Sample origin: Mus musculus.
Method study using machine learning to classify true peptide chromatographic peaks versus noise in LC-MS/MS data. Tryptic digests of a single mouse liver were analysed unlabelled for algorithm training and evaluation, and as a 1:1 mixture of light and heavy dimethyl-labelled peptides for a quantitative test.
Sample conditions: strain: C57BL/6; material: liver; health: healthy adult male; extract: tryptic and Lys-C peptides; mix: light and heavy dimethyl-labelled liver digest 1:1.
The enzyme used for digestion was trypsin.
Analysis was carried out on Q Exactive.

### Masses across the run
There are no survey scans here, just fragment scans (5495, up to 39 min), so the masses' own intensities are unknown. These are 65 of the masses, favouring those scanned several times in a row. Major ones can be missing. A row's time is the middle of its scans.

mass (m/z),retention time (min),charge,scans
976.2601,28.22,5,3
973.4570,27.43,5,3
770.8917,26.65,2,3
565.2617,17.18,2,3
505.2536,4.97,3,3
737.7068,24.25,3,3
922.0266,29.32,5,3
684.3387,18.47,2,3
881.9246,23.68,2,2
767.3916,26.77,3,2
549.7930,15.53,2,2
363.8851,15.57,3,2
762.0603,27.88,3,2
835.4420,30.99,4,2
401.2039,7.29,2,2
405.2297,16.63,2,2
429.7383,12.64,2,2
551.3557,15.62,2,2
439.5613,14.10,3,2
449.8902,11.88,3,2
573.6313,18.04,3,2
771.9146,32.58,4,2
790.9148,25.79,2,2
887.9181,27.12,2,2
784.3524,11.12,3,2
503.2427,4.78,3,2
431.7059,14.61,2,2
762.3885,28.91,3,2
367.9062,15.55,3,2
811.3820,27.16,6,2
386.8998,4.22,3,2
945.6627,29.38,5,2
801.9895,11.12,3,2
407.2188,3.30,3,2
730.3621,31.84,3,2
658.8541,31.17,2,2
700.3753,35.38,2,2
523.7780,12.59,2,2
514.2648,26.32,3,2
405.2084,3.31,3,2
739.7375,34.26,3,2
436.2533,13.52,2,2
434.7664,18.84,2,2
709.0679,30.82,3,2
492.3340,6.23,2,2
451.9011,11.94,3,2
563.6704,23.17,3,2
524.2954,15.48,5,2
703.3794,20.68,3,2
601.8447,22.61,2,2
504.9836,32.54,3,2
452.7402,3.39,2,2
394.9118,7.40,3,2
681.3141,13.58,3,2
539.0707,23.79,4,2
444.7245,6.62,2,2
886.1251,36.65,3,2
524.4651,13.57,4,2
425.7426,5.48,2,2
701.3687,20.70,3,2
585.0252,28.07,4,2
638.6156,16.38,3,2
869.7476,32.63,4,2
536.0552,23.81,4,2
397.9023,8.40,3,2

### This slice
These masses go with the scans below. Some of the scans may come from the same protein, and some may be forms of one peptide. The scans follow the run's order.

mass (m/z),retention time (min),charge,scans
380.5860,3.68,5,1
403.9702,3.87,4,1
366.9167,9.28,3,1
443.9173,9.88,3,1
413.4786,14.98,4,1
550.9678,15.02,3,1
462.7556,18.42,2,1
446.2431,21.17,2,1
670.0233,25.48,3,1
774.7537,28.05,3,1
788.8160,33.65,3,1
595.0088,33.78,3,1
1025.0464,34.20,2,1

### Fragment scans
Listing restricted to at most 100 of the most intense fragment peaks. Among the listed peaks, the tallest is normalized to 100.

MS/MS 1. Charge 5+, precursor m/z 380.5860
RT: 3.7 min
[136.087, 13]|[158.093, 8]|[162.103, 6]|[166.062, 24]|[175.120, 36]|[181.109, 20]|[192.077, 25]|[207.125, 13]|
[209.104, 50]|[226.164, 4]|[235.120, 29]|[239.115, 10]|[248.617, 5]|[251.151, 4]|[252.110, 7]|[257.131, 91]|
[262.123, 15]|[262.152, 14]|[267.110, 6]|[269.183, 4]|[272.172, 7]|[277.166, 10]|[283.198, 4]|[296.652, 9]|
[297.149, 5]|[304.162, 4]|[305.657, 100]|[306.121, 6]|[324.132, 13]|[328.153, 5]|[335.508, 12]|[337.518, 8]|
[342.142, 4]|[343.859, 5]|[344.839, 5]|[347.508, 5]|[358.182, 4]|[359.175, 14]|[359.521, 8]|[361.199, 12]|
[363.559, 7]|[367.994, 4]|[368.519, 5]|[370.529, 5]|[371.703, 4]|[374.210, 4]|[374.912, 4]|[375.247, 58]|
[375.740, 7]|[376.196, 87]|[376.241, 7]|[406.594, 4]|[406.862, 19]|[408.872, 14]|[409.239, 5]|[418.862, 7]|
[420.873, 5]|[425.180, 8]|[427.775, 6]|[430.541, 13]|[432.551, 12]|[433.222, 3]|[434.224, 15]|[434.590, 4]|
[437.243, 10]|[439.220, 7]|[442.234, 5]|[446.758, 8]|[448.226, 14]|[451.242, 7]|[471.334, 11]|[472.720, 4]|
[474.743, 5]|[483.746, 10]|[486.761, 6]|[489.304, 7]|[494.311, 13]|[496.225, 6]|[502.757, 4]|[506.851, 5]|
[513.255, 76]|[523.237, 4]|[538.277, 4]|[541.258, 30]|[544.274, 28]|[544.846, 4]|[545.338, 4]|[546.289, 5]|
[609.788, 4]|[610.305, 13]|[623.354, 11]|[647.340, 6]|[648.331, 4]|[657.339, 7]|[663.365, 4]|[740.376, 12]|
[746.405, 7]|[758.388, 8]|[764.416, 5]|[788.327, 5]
ID: AHHK(me2)FSETHADPHNSR
Match probability: 80%
Also possible: -
Ion assignments: 175.120 [y(1)]; 262.152 [y(2)]; 376.196 [y(3)]; 513.255 [y(4)]; 257.131 [y(4)^2]; 610.305 [y(5)]; 305.657 [y(5)^2]; 209.104 [b(2)]; 433.222 [b(7)^2]; 483.746 [b(8)^2]; 368.519 [b(9)^3]; 430.541 [b(11)^3]; 158.093 [y(1)-NH3]; 358.182 [y(3)-H2O]; 496.225 [y(4)-NH3]; 248.617 [y(4)-NH3^2]; 296.652 [y(5)-H2O^2]; 328.153 [b(3)-H2O]; 474.743 [b(8)-H2O^2]; 181.109 [a(2)]; 207.125 [int. PH-CO]; 235.120 [int. PH]; 239.115 [int. TH]; 252.110 [int. HN]; 324.132 [int. HAD]; 425.180 [int. THAD]

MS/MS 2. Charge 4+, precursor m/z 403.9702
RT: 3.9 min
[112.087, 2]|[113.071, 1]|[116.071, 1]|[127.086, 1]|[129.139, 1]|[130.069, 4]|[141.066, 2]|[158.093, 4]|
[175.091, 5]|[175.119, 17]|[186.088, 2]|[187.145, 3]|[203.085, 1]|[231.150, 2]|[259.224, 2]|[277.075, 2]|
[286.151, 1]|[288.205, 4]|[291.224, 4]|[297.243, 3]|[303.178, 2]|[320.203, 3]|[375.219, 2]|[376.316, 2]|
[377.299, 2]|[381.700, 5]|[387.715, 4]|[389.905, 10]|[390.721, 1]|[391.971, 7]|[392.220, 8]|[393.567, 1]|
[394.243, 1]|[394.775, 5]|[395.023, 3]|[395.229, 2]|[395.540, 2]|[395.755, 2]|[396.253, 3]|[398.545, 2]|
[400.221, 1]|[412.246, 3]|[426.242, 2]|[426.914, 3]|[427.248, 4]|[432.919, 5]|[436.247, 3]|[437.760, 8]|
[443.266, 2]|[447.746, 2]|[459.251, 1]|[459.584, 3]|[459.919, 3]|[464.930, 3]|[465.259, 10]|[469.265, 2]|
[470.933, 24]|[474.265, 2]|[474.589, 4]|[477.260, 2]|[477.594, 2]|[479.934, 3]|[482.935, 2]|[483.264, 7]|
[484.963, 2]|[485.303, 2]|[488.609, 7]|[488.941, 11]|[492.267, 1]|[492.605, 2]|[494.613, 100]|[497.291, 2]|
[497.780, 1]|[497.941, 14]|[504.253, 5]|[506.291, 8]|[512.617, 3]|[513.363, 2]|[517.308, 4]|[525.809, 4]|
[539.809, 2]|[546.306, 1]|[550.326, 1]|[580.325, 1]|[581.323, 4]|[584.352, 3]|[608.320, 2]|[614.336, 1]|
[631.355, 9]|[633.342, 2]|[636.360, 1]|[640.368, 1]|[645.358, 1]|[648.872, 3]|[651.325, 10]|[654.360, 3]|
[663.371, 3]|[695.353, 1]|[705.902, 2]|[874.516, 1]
ID: MANEK(me2)HSK(me2)NITQR
Match probability: 90%
Also possible: -
Ion assignments: 175.119 [y(1)]; 303.178 [y(2)]; 517.308 [y(4)]; 631.355 [y(5)]; 394.243 [y(6)^2]; 874.516 [y(7)]; 437.760 [y(7)^2]; 506.291 [y(8)^2]; 584.352 [y(9)^2]; 389.905 [y(9)^3]; 648.872 [y(10)^2]; 432.919 [y(10)^3]; 705.902 [y(11)^2]; 470.933 [y(11)^3]; 494.613 [y(12)^3]; 203.085 [b(2)]; 158.093 [y(1)-NH3]; 286.151 [y(2)-NH3]; 497.780 [y(8)-NH3^2]; 175.091 [a(2)]; 186.088 [int. AN]; 400.221 [int. NEK(me2)]; 112.087 [immonium R-NH3]

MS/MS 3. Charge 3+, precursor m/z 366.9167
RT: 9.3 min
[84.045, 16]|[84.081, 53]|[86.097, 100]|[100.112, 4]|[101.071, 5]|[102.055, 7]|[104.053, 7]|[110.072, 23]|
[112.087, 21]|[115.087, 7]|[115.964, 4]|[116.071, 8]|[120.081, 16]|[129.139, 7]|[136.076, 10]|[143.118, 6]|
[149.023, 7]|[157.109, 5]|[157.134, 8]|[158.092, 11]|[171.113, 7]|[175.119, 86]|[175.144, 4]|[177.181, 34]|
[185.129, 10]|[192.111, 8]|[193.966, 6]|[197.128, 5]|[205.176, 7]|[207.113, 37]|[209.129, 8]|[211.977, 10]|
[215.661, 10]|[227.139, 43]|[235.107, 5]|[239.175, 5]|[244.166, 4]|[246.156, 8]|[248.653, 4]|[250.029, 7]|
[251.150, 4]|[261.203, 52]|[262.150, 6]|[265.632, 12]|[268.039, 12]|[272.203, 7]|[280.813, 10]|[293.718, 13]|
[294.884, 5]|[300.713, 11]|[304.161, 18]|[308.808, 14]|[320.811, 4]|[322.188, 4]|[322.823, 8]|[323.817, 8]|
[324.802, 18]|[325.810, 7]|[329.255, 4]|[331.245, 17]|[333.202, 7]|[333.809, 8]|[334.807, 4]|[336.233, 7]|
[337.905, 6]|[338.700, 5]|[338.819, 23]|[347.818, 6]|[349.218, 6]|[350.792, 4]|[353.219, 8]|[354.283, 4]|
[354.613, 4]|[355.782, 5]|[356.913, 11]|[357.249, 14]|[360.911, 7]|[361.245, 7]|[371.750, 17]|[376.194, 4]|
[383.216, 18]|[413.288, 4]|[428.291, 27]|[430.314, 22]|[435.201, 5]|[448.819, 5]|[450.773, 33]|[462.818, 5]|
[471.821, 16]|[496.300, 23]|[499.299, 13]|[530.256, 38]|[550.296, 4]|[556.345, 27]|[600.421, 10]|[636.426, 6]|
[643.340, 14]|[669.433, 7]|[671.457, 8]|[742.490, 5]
ID: SK(me2)IAAGLVK(me2)R
Match probability: 85%
Also possible: -
Ion assignments: 175.119 [y(1)]; 331.245 [y(2)]; 430.314 [y(3)]; 215.661 [y(3)^2]; 272.203 [y(4)^2]; 600.421 [y(5)]; 300.713 [y(5)^2]; 671.457 [y(6)]; 336.233 [y(6)^2]; 742.490 [y(7)]; 371.750 [y(7)^2]; 337.905 [y(9)^3]; 244.166 [b(2)]; 357.249 [b(3)]; 428.291 [b(4)]; 556.345 [b(6)]; 669.433 [b(7)]; 462.818 [b(9)^2]; 157.109 [y(1)-H2O]; 158.092 [y(1)-NH3]; 413.288 [y(3)-NH3]; 227.139 [b(2)-NH3]; 329.255 [a(3)]; 360.911 [precursor-H2O^3]; 361.245 [precursor-NH3^3]; 86.097 [immonium L/I]; 112.087 [immonium R-NH3]

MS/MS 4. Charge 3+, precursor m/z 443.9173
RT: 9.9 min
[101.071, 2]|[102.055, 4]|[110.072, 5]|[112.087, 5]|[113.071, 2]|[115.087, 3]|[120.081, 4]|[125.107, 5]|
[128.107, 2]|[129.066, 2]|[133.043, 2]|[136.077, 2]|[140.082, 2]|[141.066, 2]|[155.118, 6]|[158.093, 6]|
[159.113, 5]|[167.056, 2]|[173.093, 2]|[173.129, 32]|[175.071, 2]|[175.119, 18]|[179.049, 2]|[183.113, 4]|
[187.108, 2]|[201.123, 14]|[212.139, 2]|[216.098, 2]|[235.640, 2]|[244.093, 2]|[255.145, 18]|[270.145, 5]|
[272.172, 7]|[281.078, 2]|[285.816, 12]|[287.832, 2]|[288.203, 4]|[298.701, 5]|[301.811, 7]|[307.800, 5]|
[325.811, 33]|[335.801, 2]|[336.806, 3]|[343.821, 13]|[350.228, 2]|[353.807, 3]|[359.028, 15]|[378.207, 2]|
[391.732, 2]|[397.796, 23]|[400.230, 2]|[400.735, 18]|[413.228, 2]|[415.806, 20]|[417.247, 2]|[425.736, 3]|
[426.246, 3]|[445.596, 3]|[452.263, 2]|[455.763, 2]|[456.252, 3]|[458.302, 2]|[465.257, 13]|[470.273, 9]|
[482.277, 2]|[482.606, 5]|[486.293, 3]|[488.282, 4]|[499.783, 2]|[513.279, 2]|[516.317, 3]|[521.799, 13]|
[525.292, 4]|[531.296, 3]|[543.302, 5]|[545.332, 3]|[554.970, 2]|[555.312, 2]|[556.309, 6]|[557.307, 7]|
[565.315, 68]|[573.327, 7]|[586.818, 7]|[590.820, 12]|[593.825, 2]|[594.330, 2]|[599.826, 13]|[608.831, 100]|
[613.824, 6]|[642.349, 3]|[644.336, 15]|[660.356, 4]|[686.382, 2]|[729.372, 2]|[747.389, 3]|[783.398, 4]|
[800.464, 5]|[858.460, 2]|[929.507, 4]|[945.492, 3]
ID: LSSLEK(me2)SSPTPR
Match probability: 90%
Also possible: -
Ion assignments: 175.119 [y(1)]; 272.172 [y(2)]; 470.273 [y(4)]; 235.640 [y(4)^2]; 557.307 [y(5)]; 644.336 [y(6)]; 800.464 [y(7)]; 400.735 [y(7)^2]; 929.507 [y(8)]; 465.257 [y(8)^2]; 521.799 [y(9)^2]; 565.315 [y(10)^2]; 608.831 [y(11)^2]; 201.123 [b(2)]; 158.093 [y(1)-NH3]; 255.145 [y(2)-NH3]; 452.263 [y(4)-H2O]; 391.732 [y(7)-H2O^2]; 456.252 [y(8)-H2O^2]; 556.309 [y(10)-H2O^2]; 599.826 [y(11)-H2O^2]; 183.113 [b(2)-H2O]; 270.145 [b(3)-H2O]; 173.129 [a(2)]; 175.071 [int. SS]; 486.293 [int. SLEK(me2)]; 102.055 [immonium E]; 112.087 [immonium R-NH3]

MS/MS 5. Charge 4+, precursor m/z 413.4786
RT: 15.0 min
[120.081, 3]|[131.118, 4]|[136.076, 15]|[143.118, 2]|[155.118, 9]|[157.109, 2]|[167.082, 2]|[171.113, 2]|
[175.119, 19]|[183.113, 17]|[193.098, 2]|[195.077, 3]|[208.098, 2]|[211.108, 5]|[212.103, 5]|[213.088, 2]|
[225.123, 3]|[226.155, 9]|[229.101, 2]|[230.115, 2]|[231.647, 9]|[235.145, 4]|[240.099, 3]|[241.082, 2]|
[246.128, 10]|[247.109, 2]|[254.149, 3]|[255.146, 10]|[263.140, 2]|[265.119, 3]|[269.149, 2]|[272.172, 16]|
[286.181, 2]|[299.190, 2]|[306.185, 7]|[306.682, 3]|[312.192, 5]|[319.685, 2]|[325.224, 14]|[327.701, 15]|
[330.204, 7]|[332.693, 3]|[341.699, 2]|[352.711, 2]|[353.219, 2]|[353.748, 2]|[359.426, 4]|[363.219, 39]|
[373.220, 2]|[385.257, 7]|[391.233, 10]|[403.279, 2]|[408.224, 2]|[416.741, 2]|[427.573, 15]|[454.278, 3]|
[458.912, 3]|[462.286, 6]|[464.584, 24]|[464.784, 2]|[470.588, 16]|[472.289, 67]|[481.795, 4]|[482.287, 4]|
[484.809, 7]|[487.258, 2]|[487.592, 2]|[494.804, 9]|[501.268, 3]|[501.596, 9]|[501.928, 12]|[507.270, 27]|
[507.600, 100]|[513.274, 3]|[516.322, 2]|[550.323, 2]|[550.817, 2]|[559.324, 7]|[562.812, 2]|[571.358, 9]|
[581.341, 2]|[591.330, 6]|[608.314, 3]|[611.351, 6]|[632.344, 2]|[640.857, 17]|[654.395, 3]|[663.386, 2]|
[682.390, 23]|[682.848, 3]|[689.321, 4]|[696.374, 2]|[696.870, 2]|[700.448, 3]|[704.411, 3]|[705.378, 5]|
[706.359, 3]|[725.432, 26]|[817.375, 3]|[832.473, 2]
ID: IQEYEK(me2)QLEK(me2)MR
Match probability: 90%
Also possible: -
Ion assignments: 175.119 [y(1)]; 462.286 [y(3)]; 231.647 [y(3)^2]; 591.330 [y(4)]; 704.411 [y(5)]; 352.711 [y(5)^2]; 832.473 [y(6)]; 416.741 [y(6)^2]; 494.804 [y(7)^2]; 330.204 [y(7)^3]; 559.324 [y(8)^2]; 373.220 [y(8)^3]; 640.857 [y(9)^2]; 427.573 [y(9)^3]; 705.378 [y(10)^2]; 470.588 [y(10)^3]; 513.274 [y(11)^3]; 157.109 [y(1)-H2O]; 408.224 [y(6)-NH3^2]; 550.323 [y(8)-H2O^2]; 550.817 [y(8)-NH3^2]; 632.344 [y(9)-NH3^2]; 696.374 [y(10)-H2O^2]; 696.870 [y(10)-NH3^2]; 225.123 [b(2)-NH3]; 136.076 [immonium Y]

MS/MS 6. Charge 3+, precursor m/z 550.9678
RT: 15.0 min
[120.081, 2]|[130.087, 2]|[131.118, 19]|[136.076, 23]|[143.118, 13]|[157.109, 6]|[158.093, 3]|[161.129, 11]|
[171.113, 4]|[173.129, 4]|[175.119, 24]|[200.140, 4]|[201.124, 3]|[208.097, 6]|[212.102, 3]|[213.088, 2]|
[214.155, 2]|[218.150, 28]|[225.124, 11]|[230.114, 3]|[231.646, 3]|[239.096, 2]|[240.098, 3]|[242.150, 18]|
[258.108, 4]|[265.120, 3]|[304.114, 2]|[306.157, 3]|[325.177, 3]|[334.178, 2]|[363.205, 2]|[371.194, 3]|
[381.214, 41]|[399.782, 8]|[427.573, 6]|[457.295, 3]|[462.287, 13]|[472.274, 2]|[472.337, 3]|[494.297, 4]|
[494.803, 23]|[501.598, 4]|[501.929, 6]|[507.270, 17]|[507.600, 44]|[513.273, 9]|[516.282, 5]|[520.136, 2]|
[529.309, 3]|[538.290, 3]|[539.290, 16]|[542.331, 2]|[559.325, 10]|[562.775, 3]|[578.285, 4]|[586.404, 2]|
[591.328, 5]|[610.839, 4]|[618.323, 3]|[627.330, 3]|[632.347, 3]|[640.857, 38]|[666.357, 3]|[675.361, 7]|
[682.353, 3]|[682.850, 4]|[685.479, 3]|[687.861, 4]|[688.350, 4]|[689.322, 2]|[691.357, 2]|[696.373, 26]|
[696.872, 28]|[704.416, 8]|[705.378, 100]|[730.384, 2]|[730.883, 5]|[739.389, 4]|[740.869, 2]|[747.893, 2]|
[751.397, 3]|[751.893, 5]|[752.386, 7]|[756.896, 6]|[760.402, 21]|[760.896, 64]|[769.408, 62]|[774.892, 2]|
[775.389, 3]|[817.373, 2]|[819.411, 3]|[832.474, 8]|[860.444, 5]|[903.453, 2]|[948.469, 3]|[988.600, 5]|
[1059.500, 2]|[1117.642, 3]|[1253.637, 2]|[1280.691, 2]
The same neutral mass as scan 5, at another charge and at about the same time. The peaks in common include that scan's y(5), y(6), y(7)^2, y(8)^2, y(9)^2, y(9)^3, y(10)^2 and y(11)^3.
ID: IQEYEK(me2)QLEK(me2)MR
Match probability: 90%
Also possible: -
Ion assignments: 175.119 [y(1)]; 306.157 [y(2)]; 462.287 [y(3)]; 231.646 [y(3)^2]; 591.328 [y(4)]; 704.416 [y(5)]; 832.474 [y(6)]; 988.600 [y(7)]; 494.803 [y(7)^2]; 1117.642 [y(8)]; 559.325 [y(8)^2]; 640.857 [y(9)^2]; 427.573 [y(9)^3]; 705.378 [y(10)^2]; 769.408 [y(11)^2]; 513.273 [y(11)^3]; 242.150 [b(2)]; 371.194 [b(3)]; 157.109 [y(1)-H2O]; 158.093 [y(1)-NH3]; 632.347 [y(9)-NH3^2]; 696.373 [y(10)-H2O^2]; 760.402 [y(11)-H2O^2]; 760.896 [y(11)-NH3^2]; 225.124 [b(2)-NH3]; 730.384 [b(11)-NH3^2]; 214.155 [a(2)]; 230.114 [int. QE-CO]; 240.098 [int. QE-H2O]; 258.108 [int. QE]; 578.285 [int. EYEK(me2)]; 136.076 [immonium Y]; 696.872 [y(10)-H2O^2 isotope]

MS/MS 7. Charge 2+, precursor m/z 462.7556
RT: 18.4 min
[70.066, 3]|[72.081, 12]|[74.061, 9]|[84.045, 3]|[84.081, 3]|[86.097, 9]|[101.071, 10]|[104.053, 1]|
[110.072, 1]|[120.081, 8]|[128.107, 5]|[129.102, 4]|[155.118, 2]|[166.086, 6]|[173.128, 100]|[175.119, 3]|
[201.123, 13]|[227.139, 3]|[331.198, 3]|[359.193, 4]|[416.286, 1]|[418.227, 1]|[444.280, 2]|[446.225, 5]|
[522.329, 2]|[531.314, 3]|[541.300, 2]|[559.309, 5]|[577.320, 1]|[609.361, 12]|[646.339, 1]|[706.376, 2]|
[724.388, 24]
ID: TVDVSLYK
Match probability: 80%
Also possible: -
Ion assignments: 609.361 [y(5)]; 724.388 [y(6)]; 201.123 [b(2)]; 129.102 [y(1)-H2O]; 706.376 [y(6)-H2O]; 74.061 [a(1)]; 173.128 [a(2)]; 72.081 [immonium V]; 84.081 [immonium K-NH3]; 86.097 [immonium L/I]

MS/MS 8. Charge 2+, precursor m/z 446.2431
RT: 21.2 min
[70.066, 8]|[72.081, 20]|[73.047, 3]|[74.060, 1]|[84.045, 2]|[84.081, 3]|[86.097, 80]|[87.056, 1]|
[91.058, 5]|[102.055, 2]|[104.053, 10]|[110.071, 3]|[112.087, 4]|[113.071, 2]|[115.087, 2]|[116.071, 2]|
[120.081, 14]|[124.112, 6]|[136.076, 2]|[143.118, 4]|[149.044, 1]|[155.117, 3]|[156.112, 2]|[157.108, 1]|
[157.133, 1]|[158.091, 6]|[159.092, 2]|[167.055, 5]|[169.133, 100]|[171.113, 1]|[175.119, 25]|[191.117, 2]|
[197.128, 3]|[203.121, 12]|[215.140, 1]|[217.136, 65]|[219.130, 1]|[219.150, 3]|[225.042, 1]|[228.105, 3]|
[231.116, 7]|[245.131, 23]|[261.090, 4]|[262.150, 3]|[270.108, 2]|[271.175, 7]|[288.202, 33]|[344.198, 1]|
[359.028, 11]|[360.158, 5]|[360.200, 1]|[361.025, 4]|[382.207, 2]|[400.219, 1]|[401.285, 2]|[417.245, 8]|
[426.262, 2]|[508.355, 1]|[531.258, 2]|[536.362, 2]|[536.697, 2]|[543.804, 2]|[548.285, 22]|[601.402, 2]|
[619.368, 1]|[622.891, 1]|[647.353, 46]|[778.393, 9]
ID: LMVMEIR
Match probability: 99%
Also possible: -
Ion assignments: 175.119 [y(1)]; 288.202 [y(2)]; 417.245 [y(3)]; 548.285 [y(4)]; 647.353 [y(5)]; 778.393 [y(6)]; 245.131 [b(2)]; 344.198 [b(3)]; 157.108 [y(1)-H2O]; 158.091 [y(1)-NH3]; 271.175 [y(2)-NH3]; 400.219 [y(3)-NH3]; 531.258 [y(4)-NH3]; 217.136 [a(2)]; 203.121 [int. MV-CO]; 231.116 [int. MV]; 261.090 [int. ME]; 360.158 [int. VME]; 72.081 [immonium V]; 84.045 [immonium E-H2O]; 86.097 [immonium L/I]; 102.055 [immonium E]; 104.053 [immonium M]; 112.087 [immonium R-NH3]

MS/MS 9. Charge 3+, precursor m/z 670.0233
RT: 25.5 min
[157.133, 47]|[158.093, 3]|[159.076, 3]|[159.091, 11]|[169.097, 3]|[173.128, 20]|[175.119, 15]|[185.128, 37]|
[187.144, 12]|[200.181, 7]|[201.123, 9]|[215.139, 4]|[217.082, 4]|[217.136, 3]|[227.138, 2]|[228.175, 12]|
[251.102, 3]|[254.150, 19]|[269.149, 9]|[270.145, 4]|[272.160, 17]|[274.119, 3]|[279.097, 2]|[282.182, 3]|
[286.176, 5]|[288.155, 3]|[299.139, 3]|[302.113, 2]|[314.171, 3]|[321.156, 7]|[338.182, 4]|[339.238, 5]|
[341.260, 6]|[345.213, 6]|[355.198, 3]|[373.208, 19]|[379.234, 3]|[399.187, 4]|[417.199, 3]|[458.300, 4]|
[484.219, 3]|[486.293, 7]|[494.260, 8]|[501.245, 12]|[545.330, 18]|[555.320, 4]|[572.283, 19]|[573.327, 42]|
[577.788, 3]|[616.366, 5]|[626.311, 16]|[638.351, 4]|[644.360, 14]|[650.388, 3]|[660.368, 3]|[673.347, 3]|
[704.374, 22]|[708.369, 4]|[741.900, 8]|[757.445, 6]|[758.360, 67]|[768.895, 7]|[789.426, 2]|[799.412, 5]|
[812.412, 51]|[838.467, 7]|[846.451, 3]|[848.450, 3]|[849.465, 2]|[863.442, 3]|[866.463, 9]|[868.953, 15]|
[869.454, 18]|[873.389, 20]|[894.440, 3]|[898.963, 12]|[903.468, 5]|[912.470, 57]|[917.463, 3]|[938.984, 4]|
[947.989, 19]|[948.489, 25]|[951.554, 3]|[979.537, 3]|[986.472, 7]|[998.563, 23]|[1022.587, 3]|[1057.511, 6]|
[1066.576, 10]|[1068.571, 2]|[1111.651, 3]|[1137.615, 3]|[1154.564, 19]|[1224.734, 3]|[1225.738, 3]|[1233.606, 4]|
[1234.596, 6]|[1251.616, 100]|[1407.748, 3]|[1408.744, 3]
ID: LASLSEK(me2)PPAIDWAYYR
Match probability: 90%
Also possible: -
Ion assignments: 175.119 [y(1)]; 338.182 [y(2)]; 501.245 [y(3)]; 572.283 [y(4)]; 758.360 [y(5)]; 873.389 [y(6)]; 986.472 [y(7)]; 1057.511 [y(8)]; 1154.564 [y(9)]; 577.788 [y(9)^2]; 1251.616 [y(10)]; 626.311 [y(10)^2]; 1407.748 [y(11)]; 704.374 [y(11)^2]; 768.895 [y(12)^2]; 812.412 [y(13)^2]; 868.953 [y(14)^2]; 912.470 [y(15)^2]; 947.989 [y(16)^2]; 185.128 [b(2)]; 272.160 [b(3)]; 757.445 [b(7)]; 951.554 [b(9)]; 1022.587 [b(10)]; 158.093 [y(1)-NH3]; 321.156 [y(2)-NH3]; 484.219 [y(3)-NH3]; 1233.606 [y(10)-H2O]; 1234.596 [y(10)-NH3]; 903.468 [y(15)-H2O^2]; 938.984 [y(16)-H2O^2]; 254.150 [b(3)-H2O]; 157.133 [a(2)]; 159.076 [int. AS]; 169.097 [int. PA]; 173.128 [int. SL-CO]; 201.123 [int. SL]; 217.082 [int. SE]; 270.145 [int. SLS-H2O]; 274.119 [int. DW-CO]; 282.182 [int. PAI]; 286.176 [int. EK(me2)]; 288.155 [int. SLS]; 302.113 [int. DW]; 355.198 [int. SEK(me2)-H2O]; 373.208 [int. SEK(me2)]; 379.234 [int. PPAI]; 417.199 [int. SLSE]; 486.293 [int. LSEK(me2)]; 494.260 [int. PPAID]; 159.091 [immonium W]; 869.454 [y(14)^2 isotope]; 948.489 [y(16)^2 isotope]; 1408.744 [y(11) isotope]

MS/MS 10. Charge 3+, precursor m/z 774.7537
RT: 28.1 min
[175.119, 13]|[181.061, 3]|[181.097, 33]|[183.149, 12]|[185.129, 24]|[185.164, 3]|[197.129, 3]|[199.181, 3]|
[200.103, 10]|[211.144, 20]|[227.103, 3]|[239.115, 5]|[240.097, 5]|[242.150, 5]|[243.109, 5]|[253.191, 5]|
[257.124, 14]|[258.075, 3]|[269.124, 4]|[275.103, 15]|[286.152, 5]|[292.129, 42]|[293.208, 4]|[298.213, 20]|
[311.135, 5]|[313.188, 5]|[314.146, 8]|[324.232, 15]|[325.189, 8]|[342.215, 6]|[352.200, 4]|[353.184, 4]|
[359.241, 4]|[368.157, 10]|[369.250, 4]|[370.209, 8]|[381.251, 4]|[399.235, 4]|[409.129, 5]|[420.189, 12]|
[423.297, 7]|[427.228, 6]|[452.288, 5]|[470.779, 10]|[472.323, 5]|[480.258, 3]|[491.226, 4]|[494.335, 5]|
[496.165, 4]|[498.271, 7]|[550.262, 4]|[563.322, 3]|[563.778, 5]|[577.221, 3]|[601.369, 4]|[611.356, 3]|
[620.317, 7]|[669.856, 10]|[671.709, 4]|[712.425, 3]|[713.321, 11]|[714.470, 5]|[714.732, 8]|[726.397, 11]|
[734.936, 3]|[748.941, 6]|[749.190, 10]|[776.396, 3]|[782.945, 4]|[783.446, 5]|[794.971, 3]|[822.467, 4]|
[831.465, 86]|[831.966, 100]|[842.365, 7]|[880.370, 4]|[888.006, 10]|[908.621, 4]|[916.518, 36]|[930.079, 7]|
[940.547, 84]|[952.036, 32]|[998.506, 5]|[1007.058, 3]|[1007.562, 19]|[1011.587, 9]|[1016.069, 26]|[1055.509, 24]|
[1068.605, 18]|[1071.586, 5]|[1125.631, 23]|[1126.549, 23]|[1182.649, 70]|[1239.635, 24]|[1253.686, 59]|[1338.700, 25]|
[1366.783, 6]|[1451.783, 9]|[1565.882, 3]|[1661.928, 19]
ID: YQQAGLPLIVLAGK(me2)EYGSGSSR
Match probability: 90%
Also possible: -
Ion assignments: 175.119 [y(1)]; 550.262 [y(6)]; 713.321 [y(7)]; 842.365 [y(8)]; 1055.509 [y(10)]; 1126.549 [y(11)]; 563.778 [y(11)^2]; 1239.635 [y(12)]; 620.317 [y(12)^2]; 1338.700 [y(13)]; 669.856 [y(13)^2]; 1451.783 [y(14)]; 726.397 [y(14)^2]; 782.945 [y(15)^2]; 1661.928 [y(16)]; 831.465 [y(16)^2]; 888.006 [y(17)^2]; 916.518 [y(18)^2]; 952.036 [y(19)^2]; 1016.069 [y(20)^2]; 292.129 [b(2)]; 420.189 [b(3)]; 491.226 [b(4)]; 822.467 [y(16)-H2O^2]; 1007.058 [y(20)-H2O^2]; 1007.562 [y(20)-NH3^2]; 1071.586 [y(21)-NH3^2]; 275.103 [b(2)-NH3]; 242.150 [int. AGL]; 257.124 [int. QAG]; 370.209 [int. QAGL]; 381.251 [int. GLPL]; 423.297 [int. PLIV]; 783.446 [y(15)^2 isotope]; 831.966 [y(16)^2 isotope]

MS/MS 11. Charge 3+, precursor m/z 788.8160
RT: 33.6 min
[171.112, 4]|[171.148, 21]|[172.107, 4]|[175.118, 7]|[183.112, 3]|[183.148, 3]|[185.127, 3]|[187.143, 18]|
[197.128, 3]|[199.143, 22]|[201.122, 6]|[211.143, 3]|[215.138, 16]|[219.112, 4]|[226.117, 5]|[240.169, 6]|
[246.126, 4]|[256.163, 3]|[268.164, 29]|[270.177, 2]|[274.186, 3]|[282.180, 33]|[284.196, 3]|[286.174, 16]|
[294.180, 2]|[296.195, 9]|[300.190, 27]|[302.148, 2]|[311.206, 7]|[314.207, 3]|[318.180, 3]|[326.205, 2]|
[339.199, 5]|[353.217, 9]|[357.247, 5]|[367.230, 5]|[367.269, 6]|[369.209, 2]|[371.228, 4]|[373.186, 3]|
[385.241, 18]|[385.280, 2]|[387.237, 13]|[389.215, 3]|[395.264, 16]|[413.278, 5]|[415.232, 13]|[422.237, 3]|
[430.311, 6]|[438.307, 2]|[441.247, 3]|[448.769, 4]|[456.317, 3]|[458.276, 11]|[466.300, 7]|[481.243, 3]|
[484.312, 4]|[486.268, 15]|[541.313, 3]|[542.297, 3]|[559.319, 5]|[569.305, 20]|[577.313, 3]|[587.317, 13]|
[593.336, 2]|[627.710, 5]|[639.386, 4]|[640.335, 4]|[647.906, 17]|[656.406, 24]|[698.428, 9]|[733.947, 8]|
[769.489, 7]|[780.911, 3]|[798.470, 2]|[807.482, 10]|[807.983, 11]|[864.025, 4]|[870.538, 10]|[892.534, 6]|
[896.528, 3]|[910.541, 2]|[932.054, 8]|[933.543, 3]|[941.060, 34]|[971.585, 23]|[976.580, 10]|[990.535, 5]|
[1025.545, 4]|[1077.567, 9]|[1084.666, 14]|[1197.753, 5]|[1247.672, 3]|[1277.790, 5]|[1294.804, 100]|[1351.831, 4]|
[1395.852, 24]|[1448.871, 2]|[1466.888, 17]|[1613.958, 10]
ID: VVTIAPGLFATPLLTTLPEK(me2)VR
Match probability: 90%
Also possible: -
Ion assignments: 175.118 [y(1)]; 274.186 [y(2)]; 430.311 [y(3)]; 656.406 [y(5)]; 769.489 [y(6)]; 870.538 [y(7)]; 971.585 [y(8)]; 1084.666 [y(9)]; 1197.753 [y(10)]; 1294.804 [y(11)]; 647.906 [y(11)^2]; 1395.852 [y(12)]; 698.428 [y(12)^2]; 1466.888 [y(13)]; 733.947 [y(13)^2]; 1613.958 [y(14)]; 807.482 [y(14)^2]; 864.025 [y(15)^2]; 892.534 [y(16)^2]; 941.060 [y(17)^2]; 976.580 [y(18)^2]; 199.143 [b(2)]; 300.190 [b(3)]; 413.278 [b(4)]; 484.312 [b(5)]; 639.386 [y(5)-NH3]; 1448.871 [y(13)-H2O]; 798.470 [y(14)-H2O^2]; 932.054 [y(17)-H2O^2]; 282.180 [b(3)-H2O]; 395.264 [b(4)-H2O]; 466.300 [b(5)-H2O]; 171.148 [a(2)]; 385.280 [a(4)]; 456.317 [a(5)]; 171.112 [int. GL]; 183.112 [int. VT-H2O]; 183.148 [int. PL-CO]; 185.127 [int. IA]; 187.143 [int. TI-CO]; 197.128 [int. TI-H2O]; 201.122 [int. VT]; 211.143 [int. PL]; 215.138 [int. TI]; 219.112 [int. FA]; 226.117 [int. APG]; 268.164 [int. PGL]; 286.174 [int. EK(me2)]; 296.195 [int. VTI-H2O]; 314.207 [int. VTI]; 318.180 [int. GLF]; 339.199 [int. IAPG]; 367.230 [int. EK(me2)V-H2O]; 385.241 [int. EK(me2)V]; 389.215 [int. GLFA]; 415.232 [int. PGLF]; 486.268 [int. PGLFA]; 587.317 [int. PGLFAT]; 807.983 [y(14)^2 isotope]

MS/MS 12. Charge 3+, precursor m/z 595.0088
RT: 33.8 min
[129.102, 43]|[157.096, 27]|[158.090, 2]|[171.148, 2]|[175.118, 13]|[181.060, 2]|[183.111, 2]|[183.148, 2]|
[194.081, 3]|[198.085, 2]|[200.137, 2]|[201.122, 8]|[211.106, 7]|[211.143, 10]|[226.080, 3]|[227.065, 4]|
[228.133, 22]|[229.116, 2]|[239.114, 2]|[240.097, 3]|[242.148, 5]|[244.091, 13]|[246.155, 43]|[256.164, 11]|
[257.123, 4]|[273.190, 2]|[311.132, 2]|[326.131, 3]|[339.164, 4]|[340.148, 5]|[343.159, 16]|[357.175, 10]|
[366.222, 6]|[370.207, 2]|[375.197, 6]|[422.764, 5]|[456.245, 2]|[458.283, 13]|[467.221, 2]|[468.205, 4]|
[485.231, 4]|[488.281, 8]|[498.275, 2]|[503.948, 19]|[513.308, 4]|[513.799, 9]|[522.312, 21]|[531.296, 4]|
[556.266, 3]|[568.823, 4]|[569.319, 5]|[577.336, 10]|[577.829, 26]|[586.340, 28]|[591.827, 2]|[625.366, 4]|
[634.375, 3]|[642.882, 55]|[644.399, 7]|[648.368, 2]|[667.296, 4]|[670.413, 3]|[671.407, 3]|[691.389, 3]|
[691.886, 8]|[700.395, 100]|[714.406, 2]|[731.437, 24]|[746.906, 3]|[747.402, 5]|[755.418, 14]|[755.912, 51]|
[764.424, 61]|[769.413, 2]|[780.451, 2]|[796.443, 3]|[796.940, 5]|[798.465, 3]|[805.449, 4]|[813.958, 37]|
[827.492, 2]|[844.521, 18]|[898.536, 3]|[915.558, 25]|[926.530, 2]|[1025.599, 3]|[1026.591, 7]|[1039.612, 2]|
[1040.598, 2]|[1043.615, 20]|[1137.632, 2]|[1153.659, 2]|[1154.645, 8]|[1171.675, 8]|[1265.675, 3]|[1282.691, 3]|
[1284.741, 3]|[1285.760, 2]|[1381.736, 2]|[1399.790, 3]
ID: GVVQDLQQAISK(me2)LEAR
Match probability: 90%
Also possible: -
Ion assignments: 175.118 [y(1)]; 246.155 [y(2)]; 375.197 [y(3)]; 488.281 [y(4)]; 644.399 [y(5)]; 731.437 [y(6)]; 366.222 [y(6)^2]; 844.521 [y(7)]; 422.764 [y(7)^2]; 915.558 [y(8)]; 458.283 [y(8)^2]; 1043.615 [y(9)]; 522.312 [y(9)^2]; 1171.675 [y(10)]; 586.340 [y(10)^2]; 642.882 [y(11)^2]; 1399.790 [y(12)]; 700.395 [y(12)^2]; 764.424 [y(13)^2]; 813.958 [y(14)^2]; 157.096 [b(2)]; 256.164 [b(3)]; 648.368 [b(12)^2]; 158.090 [y(1)-NH3]; 714.406 [y(6)-NH3]; 827.492 [y(7)-NH3]; 898.536 [y(8)-NH3]; 1025.599 [y(9)-H2O]; 1026.591 [y(9)-NH3]; 513.308 [y(9)-H2O^2]; 513.799 [y(9)-NH3^2]; 1153.659 [y(10)-H2O]; 1154.645 [y(10)-NH3]; 577.336 [y(10)-H2O^2]; 577.829 [y(10)-NH3^2]; 634.375 [y(11)-NH3^2]; 691.389 [y(12)-H2O^2]; 691.886 [y(12)-NH3^2]; 755.418 [y(13)-H2O^2]; 755.912 [y(13)-NH3^2]; 805.449 [y(14)-NH3^2]; 129.102 [a(2)]; 183.111 [int. IS-H2O]; 200.137 [int. VQ-CO]; 201.122 [int. IS]; 228.133 [int. VQ]; 229.116 [int. DL]; 242.148 [int. LQ]; 244.091 [int. QD]; 257.123 [int. QQ]; 343.159 [int. VQD]; 357.175 [int. QDL]; 370.207 [int. LQQ]; 456.245 [int. VQDL]; 485.231 [int. QDLQ]

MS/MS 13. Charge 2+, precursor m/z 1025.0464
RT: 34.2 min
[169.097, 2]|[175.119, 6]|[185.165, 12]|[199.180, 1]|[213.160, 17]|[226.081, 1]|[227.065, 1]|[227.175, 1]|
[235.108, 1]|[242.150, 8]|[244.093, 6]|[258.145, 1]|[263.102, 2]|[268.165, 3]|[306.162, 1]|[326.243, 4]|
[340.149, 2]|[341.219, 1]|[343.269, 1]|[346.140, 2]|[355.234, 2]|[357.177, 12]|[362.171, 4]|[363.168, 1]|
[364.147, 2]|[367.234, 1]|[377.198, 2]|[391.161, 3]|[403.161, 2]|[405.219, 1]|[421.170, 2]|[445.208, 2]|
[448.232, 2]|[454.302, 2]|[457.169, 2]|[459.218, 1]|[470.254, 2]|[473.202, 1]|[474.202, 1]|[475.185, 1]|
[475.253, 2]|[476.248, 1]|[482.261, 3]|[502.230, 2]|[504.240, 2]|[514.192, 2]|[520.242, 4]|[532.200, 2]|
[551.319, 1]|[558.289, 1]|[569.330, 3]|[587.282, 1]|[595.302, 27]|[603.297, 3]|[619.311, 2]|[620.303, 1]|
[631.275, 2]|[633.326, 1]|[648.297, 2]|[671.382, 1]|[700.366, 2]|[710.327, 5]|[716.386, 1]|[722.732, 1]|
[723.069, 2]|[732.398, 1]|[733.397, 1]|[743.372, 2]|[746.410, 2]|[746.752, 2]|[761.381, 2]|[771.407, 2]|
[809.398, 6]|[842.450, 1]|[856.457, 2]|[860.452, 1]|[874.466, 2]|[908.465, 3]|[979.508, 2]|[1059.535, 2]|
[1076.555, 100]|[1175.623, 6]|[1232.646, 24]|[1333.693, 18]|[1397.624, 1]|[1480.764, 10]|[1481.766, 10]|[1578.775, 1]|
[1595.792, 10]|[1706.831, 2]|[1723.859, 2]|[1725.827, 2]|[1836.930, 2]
ID: VILQDFTGVPAVVDFAAMR
Match probability: 99%
Also possible: -
Ion assignments: 175.119 [y(1)]; 306.162 [y(2)]; 377.198 [y(3)]; 448.232 [y(4)]; 595.302 [y(5)]; 710.327 [y(6)]; 809.398 [y(7)]; 908.465 [y(8)]; 979.508 [y(9)]; 1076.555 [y(10)]; 1175.623 [y(11)]; 1232.646 [y(12)]; 1333.693 [y(13)]; 1480.764 [y(14)]; 1595.792 [y(15)]; 1723.859 [y(16)]; 1836.930 [y(17)]; 213.160 [b(2)]; 326.243 [b(3)]; 454.302 [b(4)]; 569.330 [b(5)]; 874.466 [b(8)]; 1059.535 [y(10)-NH3]; 1578.775 [y(15)-NH3]; 1706.831 [y(16)-NH3]; 551.319 [b(5)-H2O]; 856.457 [b(8)-H2O]; 185.165 [a(2)]; 169.097 [int. PA]; 199.180 [int. IL-CO]; 227.175 [int. IL]; 235.108 [int. DF-CO]; 242.150 [int. LQ]; 244.093 [int. QD]; 258.145 [int. TGV]; 263.102 [int. DF]; 268.165 [int. VPA]; 346.140 [int. DFT-H2O]; 355.234 [int. ILQ]; 357.177 [int. LQD]; 362.171 [int. VDF]; 364.147 [int. DFT]; 367.234 [int. VPAV]; 391.161 [int. QDF]; 421.170 [int. DFTG]; 482.261 [int. PAVVD]; 1481.766 [y(14) isotope]

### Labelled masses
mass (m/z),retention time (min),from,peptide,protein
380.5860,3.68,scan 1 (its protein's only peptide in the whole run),AHHK(me2)FSETHADPHNSR (uncertain),"Scd2 (or a close relative), if the peptide is right (rests on one peptide)"
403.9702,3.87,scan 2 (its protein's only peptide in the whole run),MANEK(me2)HSK(me2)NITQR,Serp1 (or a close relative) (rests on one peptide)
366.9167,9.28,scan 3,SK(me2)IAAGLVK(me2)R,Akr1c19
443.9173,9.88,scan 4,LSSLEK(me2)SSPTPR,Eef1d
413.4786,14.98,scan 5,IQEYEK(me2)QLEK(me2)MR,Atp5pd
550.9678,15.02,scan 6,IQEYEK(me2)QLEK(me2)MR,Atp5pd
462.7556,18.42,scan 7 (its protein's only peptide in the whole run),TVDVSLYK (uncertain),"Grip2, if the peptide is right (rests on one peptide)"
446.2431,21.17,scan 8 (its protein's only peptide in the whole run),LMVMEIR,Psme1 (rests on one peptide)
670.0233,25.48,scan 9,LASLSEK(me2)PPAIDWAYYR,Atp5pd
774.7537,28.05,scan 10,YQQAGLPLIVLAGK(me2)EYGSGSSR,Aco1
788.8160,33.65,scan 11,VVTIAPGLFATPLLTTLPEK(me2)VR,Hsd17b10
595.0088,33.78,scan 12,GVVQDLQQAISK(me2)LEAR,Eef1d
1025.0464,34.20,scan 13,VILQDFTGVPAVVDFAAMR,Aco1

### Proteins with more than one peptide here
- Scans 4 and 12: 2 peptides of Elongation factor 1-delta (Eef1d, P57776). These scans cover residues 96-123 of its 281 residues.
- Scans 5, 6 and 9: 2 peptides of ATP synthase peripheral stalk subunit d, mitochondrial (Atp5pd, Q9DCX2). These scans cover residues 42-58 and 112-123 of its 161 residues.
- Scans 10 and 13: 2 peptides of Cytoplasmic aconitate hydratase (Aco1, P28271). These scans cover residues 83-101 and 759-780 of its 889 residues.